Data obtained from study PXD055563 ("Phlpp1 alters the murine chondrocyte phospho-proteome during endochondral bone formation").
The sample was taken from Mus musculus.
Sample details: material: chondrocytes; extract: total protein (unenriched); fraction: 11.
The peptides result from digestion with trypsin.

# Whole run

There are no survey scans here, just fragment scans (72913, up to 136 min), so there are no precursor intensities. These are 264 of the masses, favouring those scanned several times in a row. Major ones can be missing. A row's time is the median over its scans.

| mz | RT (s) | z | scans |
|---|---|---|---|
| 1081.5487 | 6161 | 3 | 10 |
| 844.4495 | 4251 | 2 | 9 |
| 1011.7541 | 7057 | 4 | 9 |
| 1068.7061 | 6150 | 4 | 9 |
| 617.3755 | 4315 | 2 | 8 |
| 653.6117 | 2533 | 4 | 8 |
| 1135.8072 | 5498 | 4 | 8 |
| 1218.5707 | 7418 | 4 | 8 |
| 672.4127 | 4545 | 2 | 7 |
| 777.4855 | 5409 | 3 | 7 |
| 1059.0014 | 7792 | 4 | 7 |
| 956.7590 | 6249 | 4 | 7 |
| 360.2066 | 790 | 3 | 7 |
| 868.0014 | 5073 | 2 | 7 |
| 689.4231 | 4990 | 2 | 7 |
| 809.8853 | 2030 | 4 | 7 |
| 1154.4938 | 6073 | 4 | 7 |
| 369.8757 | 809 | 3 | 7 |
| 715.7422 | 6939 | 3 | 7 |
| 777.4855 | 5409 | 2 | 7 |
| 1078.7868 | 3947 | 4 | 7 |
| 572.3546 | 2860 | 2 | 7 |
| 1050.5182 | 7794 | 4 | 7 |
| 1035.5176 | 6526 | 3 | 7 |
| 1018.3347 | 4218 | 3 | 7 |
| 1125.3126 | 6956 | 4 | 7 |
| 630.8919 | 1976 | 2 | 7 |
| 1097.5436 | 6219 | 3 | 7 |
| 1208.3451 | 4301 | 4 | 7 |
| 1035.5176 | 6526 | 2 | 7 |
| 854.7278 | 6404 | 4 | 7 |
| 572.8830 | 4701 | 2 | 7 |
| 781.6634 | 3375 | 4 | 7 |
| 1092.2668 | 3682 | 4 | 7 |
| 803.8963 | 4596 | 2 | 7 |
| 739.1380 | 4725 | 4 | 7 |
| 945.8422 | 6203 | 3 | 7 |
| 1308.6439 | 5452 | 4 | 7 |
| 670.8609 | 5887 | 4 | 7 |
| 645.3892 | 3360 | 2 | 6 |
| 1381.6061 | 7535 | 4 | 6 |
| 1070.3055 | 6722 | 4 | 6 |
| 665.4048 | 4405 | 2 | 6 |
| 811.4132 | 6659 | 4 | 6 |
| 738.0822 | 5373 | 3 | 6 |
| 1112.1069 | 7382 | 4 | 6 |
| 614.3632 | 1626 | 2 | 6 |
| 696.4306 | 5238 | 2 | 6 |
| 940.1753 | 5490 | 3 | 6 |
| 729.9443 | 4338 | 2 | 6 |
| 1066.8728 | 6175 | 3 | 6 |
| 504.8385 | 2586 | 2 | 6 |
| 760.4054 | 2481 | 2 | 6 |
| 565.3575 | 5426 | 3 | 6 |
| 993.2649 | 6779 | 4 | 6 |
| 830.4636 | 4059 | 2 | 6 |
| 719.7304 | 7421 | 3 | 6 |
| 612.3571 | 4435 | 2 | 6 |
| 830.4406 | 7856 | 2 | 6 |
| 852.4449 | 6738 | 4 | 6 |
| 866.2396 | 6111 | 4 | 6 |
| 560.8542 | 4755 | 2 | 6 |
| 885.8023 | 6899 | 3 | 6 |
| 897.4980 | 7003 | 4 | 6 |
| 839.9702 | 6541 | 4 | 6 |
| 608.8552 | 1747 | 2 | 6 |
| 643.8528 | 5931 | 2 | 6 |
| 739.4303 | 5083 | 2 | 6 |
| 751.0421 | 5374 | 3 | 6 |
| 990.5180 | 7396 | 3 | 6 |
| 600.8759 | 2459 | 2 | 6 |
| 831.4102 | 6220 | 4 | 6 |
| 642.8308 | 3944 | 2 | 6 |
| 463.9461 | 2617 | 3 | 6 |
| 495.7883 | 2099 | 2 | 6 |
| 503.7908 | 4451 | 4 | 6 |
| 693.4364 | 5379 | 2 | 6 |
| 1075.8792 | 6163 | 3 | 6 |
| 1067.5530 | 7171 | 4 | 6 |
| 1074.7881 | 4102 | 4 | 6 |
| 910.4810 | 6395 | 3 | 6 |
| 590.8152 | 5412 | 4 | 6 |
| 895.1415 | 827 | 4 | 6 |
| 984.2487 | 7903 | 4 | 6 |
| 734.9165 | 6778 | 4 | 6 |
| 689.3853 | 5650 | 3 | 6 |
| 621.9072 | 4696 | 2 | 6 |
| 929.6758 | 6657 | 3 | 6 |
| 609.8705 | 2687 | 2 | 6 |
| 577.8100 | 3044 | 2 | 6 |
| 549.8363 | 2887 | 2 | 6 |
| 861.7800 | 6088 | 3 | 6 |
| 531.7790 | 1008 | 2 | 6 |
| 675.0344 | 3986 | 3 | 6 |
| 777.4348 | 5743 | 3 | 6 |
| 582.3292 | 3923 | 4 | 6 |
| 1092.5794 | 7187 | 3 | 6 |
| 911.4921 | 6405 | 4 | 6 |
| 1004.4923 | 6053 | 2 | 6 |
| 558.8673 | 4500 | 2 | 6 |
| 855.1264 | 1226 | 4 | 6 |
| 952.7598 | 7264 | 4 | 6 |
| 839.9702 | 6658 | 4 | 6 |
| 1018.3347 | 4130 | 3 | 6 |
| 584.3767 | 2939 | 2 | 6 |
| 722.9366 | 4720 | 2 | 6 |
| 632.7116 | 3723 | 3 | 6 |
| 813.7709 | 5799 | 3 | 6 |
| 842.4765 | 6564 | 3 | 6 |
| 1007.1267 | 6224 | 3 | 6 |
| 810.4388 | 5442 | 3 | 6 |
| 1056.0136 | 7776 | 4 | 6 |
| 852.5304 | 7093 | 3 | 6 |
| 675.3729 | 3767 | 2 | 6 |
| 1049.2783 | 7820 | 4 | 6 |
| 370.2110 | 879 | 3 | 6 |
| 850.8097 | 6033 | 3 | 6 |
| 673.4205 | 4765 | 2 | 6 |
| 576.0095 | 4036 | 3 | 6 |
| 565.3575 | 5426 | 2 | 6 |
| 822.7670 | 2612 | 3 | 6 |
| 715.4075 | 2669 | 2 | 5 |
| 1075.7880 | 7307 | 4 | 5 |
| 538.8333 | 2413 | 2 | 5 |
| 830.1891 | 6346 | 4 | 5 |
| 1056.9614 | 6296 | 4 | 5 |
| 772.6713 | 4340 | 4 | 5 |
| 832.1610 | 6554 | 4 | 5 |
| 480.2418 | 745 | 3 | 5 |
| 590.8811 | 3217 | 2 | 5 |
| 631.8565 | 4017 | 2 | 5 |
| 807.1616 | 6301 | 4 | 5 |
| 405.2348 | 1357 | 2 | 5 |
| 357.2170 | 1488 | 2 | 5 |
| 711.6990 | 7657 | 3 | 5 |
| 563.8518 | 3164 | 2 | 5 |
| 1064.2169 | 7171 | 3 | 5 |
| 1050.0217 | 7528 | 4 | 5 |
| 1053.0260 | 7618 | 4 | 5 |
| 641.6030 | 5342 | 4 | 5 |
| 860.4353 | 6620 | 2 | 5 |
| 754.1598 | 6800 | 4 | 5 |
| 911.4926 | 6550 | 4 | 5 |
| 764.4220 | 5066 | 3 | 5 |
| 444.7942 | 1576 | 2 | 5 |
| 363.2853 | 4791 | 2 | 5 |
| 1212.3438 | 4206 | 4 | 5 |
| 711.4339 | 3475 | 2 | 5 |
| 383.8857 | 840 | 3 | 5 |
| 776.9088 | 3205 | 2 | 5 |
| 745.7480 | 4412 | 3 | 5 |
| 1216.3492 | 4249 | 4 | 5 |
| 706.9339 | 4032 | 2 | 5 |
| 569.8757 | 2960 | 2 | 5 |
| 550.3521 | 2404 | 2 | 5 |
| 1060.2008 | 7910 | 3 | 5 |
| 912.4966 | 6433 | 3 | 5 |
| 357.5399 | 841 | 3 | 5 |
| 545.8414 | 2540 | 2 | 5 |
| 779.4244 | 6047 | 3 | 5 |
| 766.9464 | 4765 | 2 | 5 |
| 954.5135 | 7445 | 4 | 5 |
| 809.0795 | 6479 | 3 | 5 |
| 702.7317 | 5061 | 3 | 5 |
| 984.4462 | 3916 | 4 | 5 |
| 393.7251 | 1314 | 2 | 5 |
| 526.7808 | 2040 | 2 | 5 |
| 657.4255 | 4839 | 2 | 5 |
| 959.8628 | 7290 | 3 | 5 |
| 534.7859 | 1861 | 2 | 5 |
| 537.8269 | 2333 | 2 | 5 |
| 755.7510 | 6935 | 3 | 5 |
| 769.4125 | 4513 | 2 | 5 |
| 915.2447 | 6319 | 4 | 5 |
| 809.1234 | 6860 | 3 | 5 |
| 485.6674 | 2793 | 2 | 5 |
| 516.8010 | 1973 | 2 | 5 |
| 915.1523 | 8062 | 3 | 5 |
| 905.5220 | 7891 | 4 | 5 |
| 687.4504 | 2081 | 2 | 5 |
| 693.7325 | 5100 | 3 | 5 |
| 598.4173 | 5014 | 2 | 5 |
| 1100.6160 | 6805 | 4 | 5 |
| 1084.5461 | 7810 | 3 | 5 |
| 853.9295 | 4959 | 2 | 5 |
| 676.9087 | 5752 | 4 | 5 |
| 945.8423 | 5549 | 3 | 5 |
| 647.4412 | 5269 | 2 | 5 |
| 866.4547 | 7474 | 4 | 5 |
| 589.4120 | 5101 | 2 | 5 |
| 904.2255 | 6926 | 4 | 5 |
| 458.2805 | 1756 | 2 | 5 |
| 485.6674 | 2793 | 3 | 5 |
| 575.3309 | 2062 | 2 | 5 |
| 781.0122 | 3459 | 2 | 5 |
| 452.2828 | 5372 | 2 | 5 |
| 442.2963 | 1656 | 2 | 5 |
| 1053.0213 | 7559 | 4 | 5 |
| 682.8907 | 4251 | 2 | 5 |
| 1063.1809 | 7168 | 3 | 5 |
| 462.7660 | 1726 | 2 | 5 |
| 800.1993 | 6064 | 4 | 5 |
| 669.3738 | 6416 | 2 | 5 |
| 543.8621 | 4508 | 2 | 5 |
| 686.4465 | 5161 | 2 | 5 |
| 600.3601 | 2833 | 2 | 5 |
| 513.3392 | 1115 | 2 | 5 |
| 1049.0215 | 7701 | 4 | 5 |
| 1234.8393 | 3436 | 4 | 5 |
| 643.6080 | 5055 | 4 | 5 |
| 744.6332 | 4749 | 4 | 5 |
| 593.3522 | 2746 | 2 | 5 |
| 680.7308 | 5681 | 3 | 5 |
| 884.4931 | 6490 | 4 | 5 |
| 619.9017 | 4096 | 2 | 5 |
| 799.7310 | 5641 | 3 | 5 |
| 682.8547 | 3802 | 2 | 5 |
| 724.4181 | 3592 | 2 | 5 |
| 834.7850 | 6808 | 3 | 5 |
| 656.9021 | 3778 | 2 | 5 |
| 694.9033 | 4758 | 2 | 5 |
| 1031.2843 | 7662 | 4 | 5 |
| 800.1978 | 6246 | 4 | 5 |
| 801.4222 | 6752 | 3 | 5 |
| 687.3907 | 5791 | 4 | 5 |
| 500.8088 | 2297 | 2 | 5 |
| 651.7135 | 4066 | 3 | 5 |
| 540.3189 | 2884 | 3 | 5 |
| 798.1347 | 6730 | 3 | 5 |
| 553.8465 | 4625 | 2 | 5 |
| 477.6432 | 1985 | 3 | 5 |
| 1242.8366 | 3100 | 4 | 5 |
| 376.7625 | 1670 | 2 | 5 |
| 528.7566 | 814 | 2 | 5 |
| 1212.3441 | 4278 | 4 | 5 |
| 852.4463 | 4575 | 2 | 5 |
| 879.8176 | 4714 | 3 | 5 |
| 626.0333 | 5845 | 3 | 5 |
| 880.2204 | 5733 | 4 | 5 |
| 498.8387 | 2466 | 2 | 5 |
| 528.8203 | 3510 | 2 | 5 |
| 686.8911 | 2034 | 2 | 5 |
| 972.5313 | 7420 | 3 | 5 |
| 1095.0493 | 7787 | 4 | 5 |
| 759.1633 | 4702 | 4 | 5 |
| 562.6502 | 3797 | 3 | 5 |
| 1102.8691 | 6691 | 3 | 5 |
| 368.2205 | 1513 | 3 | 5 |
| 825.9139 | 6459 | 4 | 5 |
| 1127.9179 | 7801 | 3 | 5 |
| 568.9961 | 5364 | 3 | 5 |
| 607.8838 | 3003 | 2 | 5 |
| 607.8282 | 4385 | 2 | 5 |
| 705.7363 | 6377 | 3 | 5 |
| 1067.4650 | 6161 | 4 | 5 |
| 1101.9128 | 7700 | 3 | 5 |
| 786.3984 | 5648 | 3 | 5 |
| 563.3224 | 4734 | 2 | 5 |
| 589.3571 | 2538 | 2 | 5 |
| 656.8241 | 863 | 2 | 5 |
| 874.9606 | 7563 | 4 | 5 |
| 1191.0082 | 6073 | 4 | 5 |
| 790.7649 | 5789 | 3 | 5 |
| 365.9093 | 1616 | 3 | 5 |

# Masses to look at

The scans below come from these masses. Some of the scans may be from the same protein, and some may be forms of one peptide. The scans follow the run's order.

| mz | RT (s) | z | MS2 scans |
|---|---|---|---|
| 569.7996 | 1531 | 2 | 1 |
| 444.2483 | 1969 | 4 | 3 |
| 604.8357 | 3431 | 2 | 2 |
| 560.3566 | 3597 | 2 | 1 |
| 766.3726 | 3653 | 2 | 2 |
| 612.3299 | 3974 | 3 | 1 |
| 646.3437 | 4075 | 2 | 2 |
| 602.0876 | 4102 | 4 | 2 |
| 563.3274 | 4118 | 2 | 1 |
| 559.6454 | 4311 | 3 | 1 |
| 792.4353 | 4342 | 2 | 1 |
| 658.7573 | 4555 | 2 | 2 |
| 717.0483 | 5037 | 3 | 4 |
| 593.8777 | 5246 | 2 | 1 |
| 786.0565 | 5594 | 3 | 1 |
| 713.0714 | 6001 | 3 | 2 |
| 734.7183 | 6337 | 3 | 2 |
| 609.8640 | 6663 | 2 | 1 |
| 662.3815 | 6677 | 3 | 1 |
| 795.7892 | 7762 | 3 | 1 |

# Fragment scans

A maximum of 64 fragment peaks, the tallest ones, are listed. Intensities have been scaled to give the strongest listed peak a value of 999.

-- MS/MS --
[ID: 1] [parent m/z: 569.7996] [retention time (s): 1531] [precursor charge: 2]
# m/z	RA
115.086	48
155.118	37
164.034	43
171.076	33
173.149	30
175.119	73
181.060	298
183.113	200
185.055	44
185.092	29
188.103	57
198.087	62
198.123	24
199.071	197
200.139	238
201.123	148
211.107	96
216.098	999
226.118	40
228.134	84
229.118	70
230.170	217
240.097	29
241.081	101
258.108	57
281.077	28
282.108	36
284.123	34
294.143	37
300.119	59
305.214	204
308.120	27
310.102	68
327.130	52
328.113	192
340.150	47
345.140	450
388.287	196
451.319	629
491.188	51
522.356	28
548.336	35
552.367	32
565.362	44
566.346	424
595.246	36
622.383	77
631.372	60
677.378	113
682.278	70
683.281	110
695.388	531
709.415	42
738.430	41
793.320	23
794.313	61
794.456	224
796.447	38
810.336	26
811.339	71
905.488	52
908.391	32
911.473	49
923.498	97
Sequence: SQEVEDK(+304.21), 0.99
Source protein: Kinesin-1 heavy chain (Kif5b, Q61768) (or a close relative)
Assigned peaks: 451.32 y1 +K(+304.21); 566.35 y2 +D; 695.39 y3 +E; 794.46 y4 +V; 923.50 y5 +E; 216.10 b2 +SQ; 345.14 b3 +E; 548.34 y2-18; 677.38 y3-18; 905.49 y5-18; 198.09 b2-18; 199.07 b2-17; 327.13 b3-18; 328.11 b3-17; 188.10 a2; 201.12 internal-EV-28; 211.11 internal-EV-18; 229.12 internal-EV; 240.10 internal-QE-18; 258.11 internal-QE; 305.21 intact tag

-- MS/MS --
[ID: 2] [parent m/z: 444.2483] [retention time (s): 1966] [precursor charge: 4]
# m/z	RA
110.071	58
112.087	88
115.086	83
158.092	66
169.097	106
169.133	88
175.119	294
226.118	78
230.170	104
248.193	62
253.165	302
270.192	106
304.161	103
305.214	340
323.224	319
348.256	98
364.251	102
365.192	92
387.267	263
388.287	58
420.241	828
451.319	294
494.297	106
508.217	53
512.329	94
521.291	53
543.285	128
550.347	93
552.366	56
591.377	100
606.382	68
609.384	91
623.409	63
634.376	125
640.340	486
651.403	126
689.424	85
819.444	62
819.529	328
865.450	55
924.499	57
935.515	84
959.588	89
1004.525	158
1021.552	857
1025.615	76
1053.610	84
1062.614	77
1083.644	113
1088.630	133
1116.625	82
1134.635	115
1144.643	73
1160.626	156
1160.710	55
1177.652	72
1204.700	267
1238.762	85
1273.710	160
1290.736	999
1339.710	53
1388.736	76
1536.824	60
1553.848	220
Sequence: (+304.21)-DLRPQRPVGM(+15.99)ER, 0.90
Source protein: Cation-independent mannose-6-phosphate receptor (Igf2r, Q07113)
Assigned peaks: 175.12 y1 +R; 304.16 y2 +E; 508.22 y4 +GM(+15.99); 420.24 b1 +(+304.21)-D; 689.42 b3 +LR; 158.09 y1-17; 543.29 y5-64; 640.34 y6-64; 924.50 y8-64; 1021.55 y9-64; 1177.65 y10-64; 1290.74 y11-64; 1053.61 b6-17; 112.09 imm. R-17; 305.21 intact tag

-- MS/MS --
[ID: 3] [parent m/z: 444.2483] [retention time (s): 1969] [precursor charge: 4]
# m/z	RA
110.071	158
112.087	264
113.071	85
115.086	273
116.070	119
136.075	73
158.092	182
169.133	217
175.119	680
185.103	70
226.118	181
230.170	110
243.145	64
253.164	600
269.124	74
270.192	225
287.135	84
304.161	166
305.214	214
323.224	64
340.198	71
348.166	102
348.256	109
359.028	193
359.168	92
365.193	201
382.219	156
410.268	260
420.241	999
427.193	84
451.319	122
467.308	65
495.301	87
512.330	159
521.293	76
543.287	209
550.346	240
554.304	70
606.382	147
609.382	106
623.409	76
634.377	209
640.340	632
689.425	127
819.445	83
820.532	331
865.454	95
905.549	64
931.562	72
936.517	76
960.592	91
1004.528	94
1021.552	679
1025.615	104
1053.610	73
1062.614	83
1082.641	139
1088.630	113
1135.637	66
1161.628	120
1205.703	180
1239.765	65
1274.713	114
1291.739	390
The same precursor as scan 2 and at about the same time. Recurring here: that scan's b1, b3, y1 and y2.
Sequence: (+304.21)-DLRPQRPVGM(+15.99)ER, 0.90
Source protein: Cation-independent mannose-6-phosphate receptor (Igf2r, Q07113)
Assigned peaks: 175.12 y1 +R; 304.16 y2 +E; 420.24 b1 +(+304.21)-D; 689.43 b3 +LR; 158.09 y1-17; 287.14 y2-17; 543.29 y5-64; 640.34 y6-64; 1021.55 y9-64; 1053.61 b6-17; 382.22 internal-RPQ; 495.30 internal-LRPQ; 112.09 imm. R-17; 305.21 intact tag

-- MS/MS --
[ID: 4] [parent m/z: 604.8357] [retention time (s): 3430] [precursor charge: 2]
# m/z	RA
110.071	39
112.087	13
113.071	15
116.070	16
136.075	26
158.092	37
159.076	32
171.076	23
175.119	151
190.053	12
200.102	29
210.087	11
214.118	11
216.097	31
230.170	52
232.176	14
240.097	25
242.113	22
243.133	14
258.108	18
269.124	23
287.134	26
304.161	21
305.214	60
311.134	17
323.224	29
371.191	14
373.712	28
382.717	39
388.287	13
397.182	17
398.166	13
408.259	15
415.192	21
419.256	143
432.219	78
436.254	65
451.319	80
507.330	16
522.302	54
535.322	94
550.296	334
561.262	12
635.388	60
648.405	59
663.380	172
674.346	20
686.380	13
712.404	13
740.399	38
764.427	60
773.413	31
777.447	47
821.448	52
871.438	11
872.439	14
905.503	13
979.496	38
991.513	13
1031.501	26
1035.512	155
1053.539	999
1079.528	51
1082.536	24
Sequence: (+304.21)-MVLEQER, 0.99
Source protein: Kinesin-1 heavy chain (Kif5b, Q61768)
Assigned peaks: 175.12 y1 +R; 304.16 y2 +E; 432.22 y3 +Q; 561.26 y4 +E; 674.35 y5 +L; 773.41 y6 +V; 436.25 b1 +(+304.21)-M; 535.32 b2 +V; 648.41 b3 +L; 777.45 b4 +E; 905.50 b5 +Q; 158.09 y1-17; 287.13 y2-17; 415.19 y3-17; 408.26 a1; 507.33 a2; 112.09 imm. R-17; 305.21 intact tag

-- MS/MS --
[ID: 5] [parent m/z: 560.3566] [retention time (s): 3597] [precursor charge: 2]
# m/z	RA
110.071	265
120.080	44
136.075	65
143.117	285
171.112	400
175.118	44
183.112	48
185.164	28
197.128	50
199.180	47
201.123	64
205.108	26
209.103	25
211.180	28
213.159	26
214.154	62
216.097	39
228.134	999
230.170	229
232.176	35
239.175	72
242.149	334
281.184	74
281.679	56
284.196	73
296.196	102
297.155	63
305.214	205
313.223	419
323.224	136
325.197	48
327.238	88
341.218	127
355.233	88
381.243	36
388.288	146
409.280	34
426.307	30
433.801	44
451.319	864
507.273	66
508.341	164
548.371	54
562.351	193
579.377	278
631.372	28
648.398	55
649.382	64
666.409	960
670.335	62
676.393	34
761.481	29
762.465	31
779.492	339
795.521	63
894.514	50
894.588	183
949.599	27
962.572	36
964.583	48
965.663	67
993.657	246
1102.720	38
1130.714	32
Sequence: VAGLLSQK(+304.21), 0.99
Source protein: Cation-independent mannose-6-phosphate receptor (Igf2r, Q07113)
Assigned peaks: 451.32 y1 +K(+304.21); 579.38 y2 +Q; 666.41 y3 +S; 779.49 y4 +L; 949.60 y6 +GL; 171.11 b2 +VA; 228.13 b3 +G; 341.22 b4 +L; 562.35 y2-17; 648.40 y3-18; 649.38 y3-17; 761.48 y4-18; 762.47 y4-17; 381.24 y4-18^2+; 143.12 a2; 313.22 a4; 183.11 internal-LS-18; 201.12 internal-LS; 216.10 internal-SQ; 242.15 internal-AGL; 284.20 internal-GLL; 355.23 internal-AGLL; 305.21 intact tag

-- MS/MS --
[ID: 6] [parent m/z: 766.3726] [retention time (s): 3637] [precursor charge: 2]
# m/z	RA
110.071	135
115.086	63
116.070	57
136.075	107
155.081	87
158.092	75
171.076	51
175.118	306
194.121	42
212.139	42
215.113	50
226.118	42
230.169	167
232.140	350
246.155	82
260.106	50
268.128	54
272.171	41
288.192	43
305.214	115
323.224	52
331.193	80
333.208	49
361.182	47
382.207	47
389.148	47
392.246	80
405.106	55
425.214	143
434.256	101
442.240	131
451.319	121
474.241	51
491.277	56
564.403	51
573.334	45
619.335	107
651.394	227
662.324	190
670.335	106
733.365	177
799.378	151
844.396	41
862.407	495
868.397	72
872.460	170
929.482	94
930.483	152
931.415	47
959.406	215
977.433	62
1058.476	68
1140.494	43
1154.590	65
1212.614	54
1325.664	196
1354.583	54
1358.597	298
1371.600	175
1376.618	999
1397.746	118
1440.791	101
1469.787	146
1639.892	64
Sequence: (+304.21)-SYDEC(+57.02)VLEGR, 0.99
Source protein: Cation-independent mannose-6-phosphate receptor (Igf2r, Q07113)
Assigned peaks: 175.12 y1 +R; 232.14 y2 +G; 361.18 y3 +E; 573.33 y5 +VL; 733.37 y6 +C(+57.02); 862.41 y7 +E; 977.43 y8 +D; 1140.49 y9 +Y; 392.25 b1 +(+304.21)-S; 670.34 b3 +YD; 799.38 b4 +E; 959.41 b5 +C(+57.02); 1058.48 b6 +V; 158.09 y1-17; 215.11 y2-17; 844.40 y7-18; 931.42 a5; 389.15 internal-EC(+57.02)V; 405.11 internal-DEC(+57.02); 136.08 imm. Y; 305.21 intact tag

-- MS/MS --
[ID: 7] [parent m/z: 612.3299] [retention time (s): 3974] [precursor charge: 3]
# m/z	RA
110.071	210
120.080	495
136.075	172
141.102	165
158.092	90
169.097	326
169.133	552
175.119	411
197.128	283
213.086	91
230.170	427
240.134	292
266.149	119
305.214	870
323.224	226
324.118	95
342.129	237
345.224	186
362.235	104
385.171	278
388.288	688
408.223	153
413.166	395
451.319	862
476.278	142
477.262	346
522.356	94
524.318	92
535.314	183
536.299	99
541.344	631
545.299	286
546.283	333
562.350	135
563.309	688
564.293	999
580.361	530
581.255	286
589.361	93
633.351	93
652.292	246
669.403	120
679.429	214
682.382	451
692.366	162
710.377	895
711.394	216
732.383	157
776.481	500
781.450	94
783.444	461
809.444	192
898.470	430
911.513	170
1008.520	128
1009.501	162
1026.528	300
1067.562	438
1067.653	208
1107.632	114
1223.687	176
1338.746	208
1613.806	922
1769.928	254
Sequence: (+304.21)-GGGSFVQN(+0.98)NQPVGLR, 0.98
Source protein: Kinesin-1 heavy chain (Kif5b, Q61768)
Assigned peaks: 175.12 y1 +R; 345.22 y3 +GL; 541.34 y5 +PV; 669.40 y6 +Q; 783.44 y7 +N; 898.47 y8 +N(+0.98); 1026.53 y9 +Q; 362.24 b1 +(+304.21)-G; 476.28 b3 +GG; 563.31 b4 +S; 710.38 b5 +F; 809.44 b6 +V; 158.09 y1-17; 524.32 y5-17; 1009.50 y9-17; 545.30 b4-18; 692.37 b5-18; 535.31 a4; 682.38 a5; 781.45 a6; 120.08 imm. F; 305.21 intact tag

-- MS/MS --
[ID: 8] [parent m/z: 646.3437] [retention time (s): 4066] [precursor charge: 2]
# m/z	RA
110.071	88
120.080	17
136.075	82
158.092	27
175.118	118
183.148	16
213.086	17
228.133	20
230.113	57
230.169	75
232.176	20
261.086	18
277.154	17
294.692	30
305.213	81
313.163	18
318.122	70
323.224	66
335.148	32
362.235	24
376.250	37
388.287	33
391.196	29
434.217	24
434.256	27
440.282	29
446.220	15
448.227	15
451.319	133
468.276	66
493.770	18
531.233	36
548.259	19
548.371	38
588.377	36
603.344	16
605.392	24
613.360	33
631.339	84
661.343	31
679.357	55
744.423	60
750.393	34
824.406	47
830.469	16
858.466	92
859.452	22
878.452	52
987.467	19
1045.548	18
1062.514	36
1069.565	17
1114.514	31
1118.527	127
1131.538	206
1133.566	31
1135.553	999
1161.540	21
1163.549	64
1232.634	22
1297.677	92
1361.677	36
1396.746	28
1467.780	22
Sequence: (+304.21)-YYLNVC(+57.02)R, 0.99
Source protein: Cation-independent mannose-6-phosphate receptor (Igf2r, Q07113)
Assigned peaks: 175.12 y1 +R; 335.15 y2 +C(+57.02); 434.22 y3 +V; 548.26 y4 +N; 661.34 y5 +L; 824.41 y6 +Y; 468.28 b1 +(+304.21)-Y; 631.34 b2 +Y; 744.42 b3 +L; 858.47 b4 +N; 158.09 y1-17; 318.12 y2-17; 531.23 y4-17; 440.28 a1; 603.34 a2; 830.47 a4; 391.20 internal-YLN; 136.08 imm. Y; 305.21 intact tag

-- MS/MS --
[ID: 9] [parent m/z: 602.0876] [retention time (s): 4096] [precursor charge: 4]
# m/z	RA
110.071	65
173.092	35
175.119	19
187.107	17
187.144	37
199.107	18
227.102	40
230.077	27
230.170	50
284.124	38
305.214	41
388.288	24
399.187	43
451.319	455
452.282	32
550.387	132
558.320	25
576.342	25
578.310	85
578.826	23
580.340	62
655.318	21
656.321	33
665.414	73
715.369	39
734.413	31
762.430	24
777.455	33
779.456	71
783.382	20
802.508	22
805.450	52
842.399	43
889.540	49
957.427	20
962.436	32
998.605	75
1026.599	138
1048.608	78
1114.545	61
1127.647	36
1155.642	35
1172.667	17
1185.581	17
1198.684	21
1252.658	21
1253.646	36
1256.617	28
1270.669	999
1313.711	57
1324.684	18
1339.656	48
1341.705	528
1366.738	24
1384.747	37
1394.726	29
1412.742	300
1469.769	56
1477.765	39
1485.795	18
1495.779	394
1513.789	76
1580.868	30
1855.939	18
Sequence: (+304.21)-RDLLSHEDAATLNDVK(+304.21), 0.99
Source protein: Calcium uniporter protein, mitochondrial (Mcu, Q3UMR5)
Assigned peaks: 451.32 y1 +K(+304.21); 550.39 y2 +V; 665.41 y3 +D; 779.46 y4 +N; 576.34 b2 +(+304.21)-RD; 802.51 b4 +LL; 889.54 b5 +S; 1026.60 b6 +H; 1155.64 b7 +E; 1270.67 b8 +D; 1341.71 b9 +A; 1412.74 b10 +A; 1513.79 b11 +T; 1855.94 b14 +LND; 762.43 y4-17; 1252.66 b8-18; 1253.65 b8-17; 1324.68 b9-17; 1394.73 b10-18; 1495.78 b11-18; 998.61 a6; 1127.65 a7; 1313.71 a9; 1384.75 a10; 1485.80 a11; 173.09 internal-AT; 230.08 internal-ND; 110.07 imm. H; 305.21 intact tag

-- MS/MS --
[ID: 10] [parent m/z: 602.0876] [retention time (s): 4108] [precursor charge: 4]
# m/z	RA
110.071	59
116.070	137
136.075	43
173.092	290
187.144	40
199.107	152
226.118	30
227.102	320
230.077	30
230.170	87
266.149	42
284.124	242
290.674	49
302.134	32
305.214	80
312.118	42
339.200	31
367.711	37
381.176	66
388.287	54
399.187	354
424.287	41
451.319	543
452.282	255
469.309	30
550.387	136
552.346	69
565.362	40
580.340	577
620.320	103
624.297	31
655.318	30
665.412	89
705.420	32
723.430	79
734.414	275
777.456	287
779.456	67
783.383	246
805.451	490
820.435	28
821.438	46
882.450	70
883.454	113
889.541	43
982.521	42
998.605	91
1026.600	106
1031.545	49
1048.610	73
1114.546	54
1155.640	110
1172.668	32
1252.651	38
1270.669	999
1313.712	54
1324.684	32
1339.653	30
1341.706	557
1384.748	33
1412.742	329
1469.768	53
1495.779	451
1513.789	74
The same precursor as scan 9 and at about the same time. Recurring here: that scan's b8, b9, b10, b11, y1, y2, y3 and y4.
Sequence: (+304.21)-RDLLSHEDAATLNDVK(+304.21), 0.99
Source protein: Calcium uniporter protein, mitochondrial (Mcu, Q3UMR5)
Assigned peaks: 451.32 y1 +K(+304.21); 550.39 y2 +V; 665.41 y3 +D; 779.46 y4 +N; 889.54 b5; 1026.60 b6 +H; 1155.64 b7 +E; 1270.67 b8 +D; 1341.71 b9 +A; 1412.74 b10 +A; 1513.79 b11 +T; 1252.65 b8-18; 1324.68 b9-17; 1495.78 b11-18; 998.61 a6; 1313.71 a9; 1384.75 a10; 110.07 imm. H; 305.21 intact tag
Probably mixed in: (+304.21)-EGEYVVVGTNK(+304.21) [z=3] - 565.36 y2; 620.32 b3; 723.43 y4; 783.38 b4; 882.45 b5

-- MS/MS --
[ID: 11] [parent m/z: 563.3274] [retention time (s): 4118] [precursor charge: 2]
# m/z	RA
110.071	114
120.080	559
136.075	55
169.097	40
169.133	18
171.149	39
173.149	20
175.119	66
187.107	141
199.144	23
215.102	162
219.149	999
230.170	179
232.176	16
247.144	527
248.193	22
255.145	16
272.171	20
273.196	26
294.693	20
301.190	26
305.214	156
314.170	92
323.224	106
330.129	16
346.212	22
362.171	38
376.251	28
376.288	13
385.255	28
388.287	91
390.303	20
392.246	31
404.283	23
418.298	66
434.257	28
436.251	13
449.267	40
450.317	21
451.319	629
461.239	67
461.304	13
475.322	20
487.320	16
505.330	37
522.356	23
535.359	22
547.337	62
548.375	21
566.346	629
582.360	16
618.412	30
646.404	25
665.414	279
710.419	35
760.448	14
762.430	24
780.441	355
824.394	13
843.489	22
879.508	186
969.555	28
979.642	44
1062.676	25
Sequence: FVVDVDK(+304.21), 0.95
Source protein: 26S proteasome regulatory subunit 8 (Psmc5, P62196)
Assigned peaks: 451.32 y1 +K(+304.21); 566.35 y2 +D; 665.41 y3 +V; 780.44 y4 +D; 879.51 y5 +V; 247.14 b2 +FV; 346.21 b3 +V; 461.24 b4 +D; 762.43 y4-18; 219.15 a2; 171.15 internal-VV-28; 187.11 internal-VD-28; 199.14 internal-VV; 215.10 internal-VD; 314.17 internal-VVD; 330.13 internal-DVD; 120.08 imm. F; 305.21 intact tag

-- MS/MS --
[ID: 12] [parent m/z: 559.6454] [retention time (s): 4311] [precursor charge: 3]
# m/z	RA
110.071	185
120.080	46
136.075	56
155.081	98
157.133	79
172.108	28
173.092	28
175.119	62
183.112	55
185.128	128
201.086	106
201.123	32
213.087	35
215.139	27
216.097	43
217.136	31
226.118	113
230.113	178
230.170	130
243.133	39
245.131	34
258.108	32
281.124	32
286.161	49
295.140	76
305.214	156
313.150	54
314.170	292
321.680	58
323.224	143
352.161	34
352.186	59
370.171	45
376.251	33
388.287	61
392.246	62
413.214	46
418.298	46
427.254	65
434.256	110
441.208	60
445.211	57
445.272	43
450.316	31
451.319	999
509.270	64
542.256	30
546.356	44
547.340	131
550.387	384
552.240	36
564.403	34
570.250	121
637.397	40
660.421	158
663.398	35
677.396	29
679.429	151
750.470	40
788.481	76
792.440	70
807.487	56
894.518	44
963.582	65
Sequence: IAELMPGASGAEVK(+304.21), 0.99
Source protein: 26S proteasome regulatory subunit 8 (Psmc5, P62196)
Assigned peaks: 451.32 y1 +K(+304.21); 550.39 y2 +V; 679.43 y3 +E; 750.47 y4 +A; 807.49 y5 +G; 894.52 y6 +S; 185.13 b2 +IA; 314.17 b3 +E; 427.25 b4 +L; 157.13 a2; 216.10 internal-GAS; 226.12 internal-PGA; 258.11 internal-GAE; 313.15 internal-PGAS; 370.17 internal-PGASG; 441.21 internal-PGASGA; 445.21 internal-AELM; 305.21 intact tag

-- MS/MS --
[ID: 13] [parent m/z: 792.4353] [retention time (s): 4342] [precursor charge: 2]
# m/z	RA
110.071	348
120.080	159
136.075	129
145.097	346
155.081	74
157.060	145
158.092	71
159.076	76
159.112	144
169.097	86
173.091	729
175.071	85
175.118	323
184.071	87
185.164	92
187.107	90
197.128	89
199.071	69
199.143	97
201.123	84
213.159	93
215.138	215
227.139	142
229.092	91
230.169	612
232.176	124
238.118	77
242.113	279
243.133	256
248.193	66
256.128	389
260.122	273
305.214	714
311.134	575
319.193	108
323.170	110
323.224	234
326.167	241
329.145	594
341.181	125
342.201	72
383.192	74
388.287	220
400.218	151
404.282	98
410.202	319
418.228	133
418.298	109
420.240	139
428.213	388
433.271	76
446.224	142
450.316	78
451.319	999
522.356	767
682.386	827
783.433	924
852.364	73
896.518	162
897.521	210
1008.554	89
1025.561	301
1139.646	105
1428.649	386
Sequence: TASSVIELTC(+57.02)AK(+304.21), 0.99
Source protein: Cation-independent mannose-6-phosphate receptor (Igf2r, Q07113)
Assigned peaks: 451.32 y1 +K(+304.21); 522.36 y2 +A; 682.39 y3 +C(+57.02); 783.43 y4 +T; 896.52 y5 +L; 1025.56 y6 +E; 173.09 b2 +TA; 260.12 b3 +S; 446.22 b5 +SV; 155.08 b2-18; 242.11 b3-18; 329.15 b4-18; 428.21 b5-18; 145.10 a2; 418.23 a5; 157.06 internal-SS-18; 159.08 internal-AS; 159.11 internal-SV-28; 169.10 internal-SV-18; 175.07 internal-SS; 185.16 internal-VI-28; 187.11 internal-SV; 197.13 internal-LT-18; 213.16 internal-VI; 215.14 internal-LT; 243.13 internal-IE; 342.20 internal-VIE; 305.21 intact tag

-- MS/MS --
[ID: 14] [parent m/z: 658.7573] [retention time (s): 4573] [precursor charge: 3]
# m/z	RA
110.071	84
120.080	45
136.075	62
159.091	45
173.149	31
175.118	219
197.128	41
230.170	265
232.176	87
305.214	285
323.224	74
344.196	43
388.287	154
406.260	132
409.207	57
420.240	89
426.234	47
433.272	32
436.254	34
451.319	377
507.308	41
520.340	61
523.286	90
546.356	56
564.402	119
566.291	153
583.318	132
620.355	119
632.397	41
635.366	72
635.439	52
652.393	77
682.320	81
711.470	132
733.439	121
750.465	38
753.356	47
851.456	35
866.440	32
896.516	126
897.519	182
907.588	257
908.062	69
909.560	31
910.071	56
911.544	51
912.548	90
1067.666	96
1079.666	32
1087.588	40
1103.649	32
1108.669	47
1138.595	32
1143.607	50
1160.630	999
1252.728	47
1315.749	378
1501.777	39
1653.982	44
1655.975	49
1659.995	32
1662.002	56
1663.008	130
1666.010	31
Sequence: (+304.21)-TTQK(+304.21)PVFLK(+304.21), 0.99
Source protein: Cation-independent mannose-6-phosphate receptor (Igf2r, Q07113)
Assigned peaks: 451.32 y1 +K(+304.21); 564.40 y2 +L; 711.47 y3 +F; 907.59 y5 +PV; 406.26 b1 +(+304.21)-T; 507.31 b2 +T; 635.37 b3 +Q; 1067.67 b4 +K(+304.21); 632.40 b6^2+ +PV; 120.08 imm. F; 305.21 intact tag
Probably mixed in: (+304.21)-DLSLPPVDR [z=2] - 175.12 y1; 583.32 y5; 620.36 b3; 733.44 b4; 896.52 y8

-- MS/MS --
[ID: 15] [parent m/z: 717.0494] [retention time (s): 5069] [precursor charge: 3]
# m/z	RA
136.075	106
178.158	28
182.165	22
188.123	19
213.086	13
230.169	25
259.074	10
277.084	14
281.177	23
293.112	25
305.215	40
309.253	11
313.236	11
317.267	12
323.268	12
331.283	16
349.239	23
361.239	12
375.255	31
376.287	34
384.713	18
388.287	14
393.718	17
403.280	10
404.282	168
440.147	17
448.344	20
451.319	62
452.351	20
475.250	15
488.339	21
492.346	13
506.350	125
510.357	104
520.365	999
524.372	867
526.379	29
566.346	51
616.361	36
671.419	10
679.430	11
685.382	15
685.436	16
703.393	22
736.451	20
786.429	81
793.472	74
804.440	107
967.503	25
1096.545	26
Sequence: (+304.21)-VPDSTYEM(+15.99)IGGLDK(+304.21), 0.99
Source protein: 26S proteasome regulatory subunit 8 (Psmc5, P62196)
Assigned peaks: 451.32 y1 +K(+304.21); 566.35 y2 +D; 679.43 y3 +L; 736.45 y4 +G; 793.47 y5 +G; 404.28 b1 +(+304.21)-V; 616.36 b3 +PD; 703.39 b4 +S; 804.44 b5 +T; 967.50 b6 +Y; 1096.55 b7 +E; 685.38 b4-18; 786.43 b5-18; 376.29 a1; 440.15 internal-YEM(+15.99); 136.08 imm. Y; 305.22 intact tag

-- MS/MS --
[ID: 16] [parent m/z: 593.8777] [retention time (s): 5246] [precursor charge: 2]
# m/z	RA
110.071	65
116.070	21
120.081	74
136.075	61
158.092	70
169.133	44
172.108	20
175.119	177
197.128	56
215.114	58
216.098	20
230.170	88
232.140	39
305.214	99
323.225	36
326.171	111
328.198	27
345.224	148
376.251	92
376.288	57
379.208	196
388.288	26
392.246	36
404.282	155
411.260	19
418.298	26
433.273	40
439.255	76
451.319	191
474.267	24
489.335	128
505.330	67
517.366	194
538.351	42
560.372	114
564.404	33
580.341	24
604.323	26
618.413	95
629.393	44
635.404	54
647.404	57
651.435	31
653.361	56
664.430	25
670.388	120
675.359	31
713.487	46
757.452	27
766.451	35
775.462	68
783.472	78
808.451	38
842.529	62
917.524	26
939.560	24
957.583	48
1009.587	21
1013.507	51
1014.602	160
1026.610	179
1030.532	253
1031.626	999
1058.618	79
Sequence: (+304.21)-VLPVELGR, 0.99
Source protein: Acyl-CoA (8-3)-desaturase (Fads1, Q920L1)
Assigned peaks: 175.12 y1 +R; 232.14 y2 +G; 345.22 y3 +L; 474.27 y4 +E; 670.39 y6 +PV; 783.47 y7 +L; 404.28 b1 +(+304.21)-V; 517.37 b2 +L; 713.49 b4 +PV; 842.53 b5 +E; 158.09 y1-17; 215.11 y2-17; 328.20 y3-17; 653.36 y6-17; 766.45 y7-17; 376.29 a1; 326.17 internal-PVE; 439.26 internal-LPVE; 305.21 intact tag
Probably mixed in: (+304.21)-ALASQLQDSLK(+304.21) [z=3] - 451.32 y1; 489.34 b2; 560.37 b3; 564.40 y2; 647.40 b4; 651.44 y3; 775.46 b5

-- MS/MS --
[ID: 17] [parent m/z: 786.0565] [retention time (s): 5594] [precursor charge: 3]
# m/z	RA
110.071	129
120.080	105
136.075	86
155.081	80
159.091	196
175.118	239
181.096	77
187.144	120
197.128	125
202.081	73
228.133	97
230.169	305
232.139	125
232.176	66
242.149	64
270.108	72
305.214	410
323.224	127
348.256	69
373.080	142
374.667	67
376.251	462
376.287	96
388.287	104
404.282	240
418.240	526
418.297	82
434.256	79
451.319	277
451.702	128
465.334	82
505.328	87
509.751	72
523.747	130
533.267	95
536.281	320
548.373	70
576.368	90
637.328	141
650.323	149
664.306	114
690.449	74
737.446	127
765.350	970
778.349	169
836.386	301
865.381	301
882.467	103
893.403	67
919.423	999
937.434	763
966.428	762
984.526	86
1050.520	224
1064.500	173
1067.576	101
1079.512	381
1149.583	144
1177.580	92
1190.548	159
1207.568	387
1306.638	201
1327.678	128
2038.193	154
Sequence: (+304.21)-AC(+57.02)NDATLVQITSNMDSVGR, 0.99
Source protein: Guanine nucleotide-binding protein subunit beta-4 (Gnb4, P29387)
Assigned peaks: 175.12 y1 +R; 232.14 y2 +G; 418.24 y4 +SV; 533.27 y5 +D; 664.31 y6 +M; 778.35 y7 +N; 865.38 y8 +S; 966.43 y9 +T; 1079.51 y10 +I; 1207.57 y11 +Q; 1306.64 y12 +V; 376.25 b1 +(+304.21)-A; 536.28 b2 +C(+57.02); 650.32 b3 +N; 765.35 b4 +D; 836.39 b5 +A; 937.43 b6 +T; 1050.52 b7 +L; 1149.58 b8 +V; 1190.55 y11-17; 919.42 b6-18; 348.26 a1; 202.08 internal-SN; 228.13 internal-VQ; 242.15 internal-QI; 305.21 intact tag

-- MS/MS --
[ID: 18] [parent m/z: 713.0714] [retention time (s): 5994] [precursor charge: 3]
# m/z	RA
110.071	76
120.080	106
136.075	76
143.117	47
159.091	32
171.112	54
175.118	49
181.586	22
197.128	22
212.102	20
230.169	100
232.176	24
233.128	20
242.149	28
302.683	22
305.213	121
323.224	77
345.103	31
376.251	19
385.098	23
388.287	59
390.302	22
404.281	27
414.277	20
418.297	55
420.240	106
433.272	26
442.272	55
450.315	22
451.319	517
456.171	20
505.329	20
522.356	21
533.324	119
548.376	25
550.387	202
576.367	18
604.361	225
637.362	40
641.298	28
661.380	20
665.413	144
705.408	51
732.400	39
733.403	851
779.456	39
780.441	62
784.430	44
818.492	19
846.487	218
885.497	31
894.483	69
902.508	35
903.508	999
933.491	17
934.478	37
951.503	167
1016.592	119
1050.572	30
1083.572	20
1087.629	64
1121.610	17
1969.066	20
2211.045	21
Sequence: (+304.21)-DLAEIGIAVGNN(+0.98)DVK(+304.21), 0.85 / (+304.21)-DLAEIGIAVGN(+0.98)NDVK(+304.21), 0.10
Same sequence; the site is what is uncertain.
Source protein: Kinesin-1 heavy chain (Kif5b, Q61768)
Assigned peaks (first sequence): 451.32 y1 +K(+304.21); 550.39 y2 +V; 665.41 y3 +D; 780.44 y4 +N(+0.98); 894.48 y5 +N; 951.50 y6 +G; 1050.57 y7 +V; 1121.61 y8 +A; 420.24 b1 +(+304.21)-D; 533.32 b2 +L; 604.36 b3 +A; 733.40 b4 +E; 846.49 b5 +I; 903.51 b6 +G; 1016.59 b7 +I; 1087.63 b8 +A; 933.49 y6-18; 934.48 y6-17; 637.36 y10-18^2+; 885.50 b6-18; 505.33 a2; 576.37 a3; 705.41 a4; 818.49 a5; 143.12 internal-IG-28; 171.11 internal-IG; 242.15 internal-GIA; 345.10 internal-NN(+0.98)D; 305.21 intact tag

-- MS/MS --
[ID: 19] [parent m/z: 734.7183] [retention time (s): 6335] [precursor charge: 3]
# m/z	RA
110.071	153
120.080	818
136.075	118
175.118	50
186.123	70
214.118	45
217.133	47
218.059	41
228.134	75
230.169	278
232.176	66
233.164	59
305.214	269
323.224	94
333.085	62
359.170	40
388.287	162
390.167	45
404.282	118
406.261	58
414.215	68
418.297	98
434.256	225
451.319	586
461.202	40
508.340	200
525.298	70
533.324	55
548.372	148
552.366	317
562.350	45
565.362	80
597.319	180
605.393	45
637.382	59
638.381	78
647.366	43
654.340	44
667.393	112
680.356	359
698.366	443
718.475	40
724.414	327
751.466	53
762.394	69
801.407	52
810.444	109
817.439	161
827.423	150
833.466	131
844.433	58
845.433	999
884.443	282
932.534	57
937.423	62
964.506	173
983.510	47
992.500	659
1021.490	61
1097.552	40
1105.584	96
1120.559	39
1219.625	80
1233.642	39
Sequence: (+304.21)-EYTFFINVC(+57.02)GDTK(+304.21), 0.99
Source protein: Cation-independent mannose-6-phosphate receptor (Igf2r, Q07113)
Assigned peaks: 451.32 y1 +K(+304.21); 552.37 y2 +T; 667.39 y3 +D; 724.41 y4 +G; 884.44 y5 +C(+57.02); 983.51 y6 +V; 1097.55 y7 +N; 434.26 b1 +(+304.21)-E; 597.32 b2 +Y; 698.37 b3 +T; 845.43 b4 +F; 992.50 b5 +F; 1105.58 b6 +I; 1219.63 b7 +N; 680.36 b3-18; 827.42 b4-18; 406.26 a1; 817.44 a4; 964.51 a5; 186.12 internal-NV-28; 214.12 internal-NV; 218.06 internal-C(+57.02)G; 228.13 internal-IN; 333.09 internal-C(+57.02)GD; 120.08 imm. F; 136.08 imm. Y; 305.21 intact tag
Probably mixed in: (+304.21)-NEVDMQVLHLLGPK(+304.21) [z=3] - 548.37 y2; 605.39 y3; 647.37 b3; 718.48 y4; 762.39 b4; 1021.49 b6; 1120.56 b7; 1233.64 b8

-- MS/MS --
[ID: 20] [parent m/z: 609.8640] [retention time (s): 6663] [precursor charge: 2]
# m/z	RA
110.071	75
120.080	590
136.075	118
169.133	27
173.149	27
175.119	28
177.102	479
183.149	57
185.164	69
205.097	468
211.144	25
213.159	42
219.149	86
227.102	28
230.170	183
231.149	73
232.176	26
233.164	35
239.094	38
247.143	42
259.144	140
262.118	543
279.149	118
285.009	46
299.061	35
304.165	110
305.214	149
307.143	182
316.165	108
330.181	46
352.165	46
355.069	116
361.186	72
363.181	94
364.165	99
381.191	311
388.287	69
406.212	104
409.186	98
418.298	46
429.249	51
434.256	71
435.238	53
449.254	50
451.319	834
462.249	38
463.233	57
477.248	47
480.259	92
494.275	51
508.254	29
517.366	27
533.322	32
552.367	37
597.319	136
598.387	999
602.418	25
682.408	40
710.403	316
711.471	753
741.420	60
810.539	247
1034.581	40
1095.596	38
Sequence: GFGFVLFK(+304.21), 0.99
Source protein: Heterogeneous nuclear ribonucleoprotein D-like (Hnrnpdl, Q9Z130) (or a close relative)
Assigned peaks: 451.32 y1 +K(+304.21); 598.39 y2 +F; 711.47 y3 +L; 810.54 y4 +V; 205.10 b2 +GF; 262.12 b3 +G; 409.19 b4 +F; 508.25 b5 +V; 177.10 a2; 381.19 a4; 480.26 a5; 185.16 internal-VL-28; 213.16 internal-VL; 219.15 internal-FV-28; 247.14 internal-FV; 304.17 internal-GFV; 352.17 internal-FGF; 120.08 imm. F; 305.21 intact tag

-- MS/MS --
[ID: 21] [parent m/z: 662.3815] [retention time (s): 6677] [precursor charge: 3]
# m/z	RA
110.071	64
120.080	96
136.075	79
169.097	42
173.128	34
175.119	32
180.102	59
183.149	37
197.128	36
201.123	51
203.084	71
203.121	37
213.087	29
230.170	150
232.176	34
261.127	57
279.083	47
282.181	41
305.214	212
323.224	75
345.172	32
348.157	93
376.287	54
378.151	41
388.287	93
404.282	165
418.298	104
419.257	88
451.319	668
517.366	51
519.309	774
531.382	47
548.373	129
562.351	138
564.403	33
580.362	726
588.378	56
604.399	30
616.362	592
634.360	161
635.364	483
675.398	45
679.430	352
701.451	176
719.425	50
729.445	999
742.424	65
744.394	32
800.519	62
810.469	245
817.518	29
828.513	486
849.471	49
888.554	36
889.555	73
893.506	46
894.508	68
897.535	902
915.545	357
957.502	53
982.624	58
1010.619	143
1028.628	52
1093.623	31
Sequence: (+304.21)-VDPLVSLM(+15.99)MVEK(+304.21), 0.98
Source protein: 26S proteasome regulatory subunit 8 (Psmc5, P62196)
Assigned peaks: 451.32 y1 +K(+304.21); 580.36 y2 +E; 679.43 y3 +V; 810.47 y4 +M; 957.50 y5 +M(+15.99); 404.28 b1 +(+304.21)-V; 519.31 b2 +D; 616.36 b3 +P; 729.45 b4 +L; 828.51 b5 +V; 915.55 b6 +S; 1028.63 b7 +L; 562.35 y2-18; 893.51 y5-64; 1093.62 y7-64; 897.54 b6-18; 1010.62 b7-18; 376.29 a1; 701.45 a4; 800.52 a5; 173.13 internal-SL-28; 201.12 internal-SL; 213.09 internal-DP; 261.13 internal-LM(+15.99); 279.08 internal-M(+15.99)M; 348.16 internal-SLM(+15.99); 378.15 internal-M(+15.99)MV; 305.21 intact tag

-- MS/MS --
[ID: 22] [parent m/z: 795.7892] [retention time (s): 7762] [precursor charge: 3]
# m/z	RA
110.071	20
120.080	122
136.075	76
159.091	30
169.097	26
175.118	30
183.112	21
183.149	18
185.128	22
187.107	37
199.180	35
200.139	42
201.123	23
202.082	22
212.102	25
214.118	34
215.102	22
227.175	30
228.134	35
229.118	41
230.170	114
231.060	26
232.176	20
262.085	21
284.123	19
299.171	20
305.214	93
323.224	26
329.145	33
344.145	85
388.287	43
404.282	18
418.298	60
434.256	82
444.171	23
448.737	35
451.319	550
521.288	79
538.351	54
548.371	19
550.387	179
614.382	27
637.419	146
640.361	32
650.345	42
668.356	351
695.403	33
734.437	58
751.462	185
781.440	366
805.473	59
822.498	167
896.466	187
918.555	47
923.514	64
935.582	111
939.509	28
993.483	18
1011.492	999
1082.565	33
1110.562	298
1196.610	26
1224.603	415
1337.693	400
Sequence: (+304.21)-ESFLDDVNLILANSVK(+304.21), 0.99
Source protein: Transcription initiation factor TFIID subunit 1 (Taf1, Q80UV9)
Assigned peaks: 451.32 y1 +K(+304.21); 550.39 y2 +V; 637.42 y3 +S; 751.46 y4 +N; 822.50 y5 +A; 935.58 y6 +L; 434.26 b1 +(+304.21)-E; 521.29 b2 +S; 668.36 b3 +F; 781.44 b4 +L; 896.47 b5 +D; 1011.49 b6 +D; 1110.56 b7 +V; 1224.60 b8 +N; 1337.69 b9 +L; 734.44 y4-17; 805.47 y5-17; 918.56 y6-17; 650.35 b3-18; 993.48 b6-18; 640.36 a3; 1082.57 a7; 1196.61 a8; 169.10 internal-SV-18; 185.13 internal-LA; 187.11 internal-SV; 199.18 internal-LI-28; 200.14 internal-NL-28; 201.12 internal-LD-28; 202.08 internal-NS; 214.12 internal-VN; 215.10 internal-DV; 227.18 internal-LI; 228.13 internal-NL; 229.12 internal-LD; 231.06 internal-DD; 299.17 internal-LAN; 329.15 internal-DVN; 344.15 internal-LDD; 444.17 internal-DDVN; 120.08 imm. F; 305.21 intact tag

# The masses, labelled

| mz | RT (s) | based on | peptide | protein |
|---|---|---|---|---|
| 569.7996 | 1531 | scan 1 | SQEVEDK(+304.21) | Kif5b (or a close relative) |
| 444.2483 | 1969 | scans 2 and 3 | (+304.21)-DLRPQRPVGM(+15.99)ER | Igf2r |
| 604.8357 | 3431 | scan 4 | (+304.21)-MVLEQER | Kif5b |
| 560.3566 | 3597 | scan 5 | VAGLLSQK(+304.21) | Igf2r |
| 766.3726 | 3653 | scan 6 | (+304.21)-SYDEC(+57.02)VLEGR | Igf2r |
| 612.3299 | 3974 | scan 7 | (+304.21)-GGGSFVQN(+0.98)NQPVGLR | Kif5b |
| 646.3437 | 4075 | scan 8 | (+304.21)-YYLNVC(+57.02)R | Igf2r |
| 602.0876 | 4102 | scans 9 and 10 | (+304.21)-RDLLSHEDAATLNDVK(+304.21) | Mcu |
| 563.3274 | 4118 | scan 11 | FVVDVDK(+304.21) | Psmc5 |
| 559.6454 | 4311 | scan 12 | IAELMPGASGAEVK(+304.21) | Psmc5 |
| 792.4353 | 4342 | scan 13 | TASSVIELTC(+57.02)AK(+304.21) | Igf2r |
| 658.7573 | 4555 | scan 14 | (+304.21)-TTQK(+304.21)PVFLK(+304.21) | Igf2r |
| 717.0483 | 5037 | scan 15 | (+304.21)-VPDSTYEM(+15.99)IGGLDK(+304.21) | Psmc5 |
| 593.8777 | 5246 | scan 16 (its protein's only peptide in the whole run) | (+304.21)-VLPVELGR | Fads1 (rests on one peptide) |
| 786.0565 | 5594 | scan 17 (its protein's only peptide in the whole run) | (+304.21)-AC(+57.02)NDATLVQITSNMDSVGR | Gnb4 (rests on one peptide) |
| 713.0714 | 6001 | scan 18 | (+304.21)-DLAEIGIAVGNN(+0.98)DVK(+304.21) (site uncertain) | Kif5b |
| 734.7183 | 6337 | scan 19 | (+304.21)-EYTFFINVC(+57.02)GDTK(+304.21) | Igf2r |
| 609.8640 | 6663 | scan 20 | GFGFVLFK(+304.21) | Hnrnpdl (or a close relative) |
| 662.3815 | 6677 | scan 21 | (+304.21)-VDPLVSLM(+15.99)MVEK(+304.21) | Psmc5 |
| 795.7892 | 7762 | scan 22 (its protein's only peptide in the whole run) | (+304.21)-ESFLDDVNLILANSVK(+304.21) | Taf1 (rests on one peptide) |

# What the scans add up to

- Scans 1, 4, 7 and 18: 4 peptides of Kinesin-1 heavy chain (Kif5b, Q61768). These scans cover residues 506-512, 561-575, 740-746 and 942-956 of its 963 residues. 1 of the peptides could also come from a close relative.
- Scans 2, 3, 5, 6, 8, 13, 14 and 19: 7 peptides of Cation-independent mannose-6-phosphate receptor (Igf2r, Q07113). These scans cover residues 353-365, 802-808, 992-1003, 1287-1294, 1329-1337, 1906-1915 and 2080-2091 of its 2483 residues.
- Scans 11, 12, 15 and 21: 4 peptides of 26S proteasome regulatory subunit 8 (Psmc5, P62196). These scans cover residues 95-101, 131-156 and 347-360 of its 406 residues.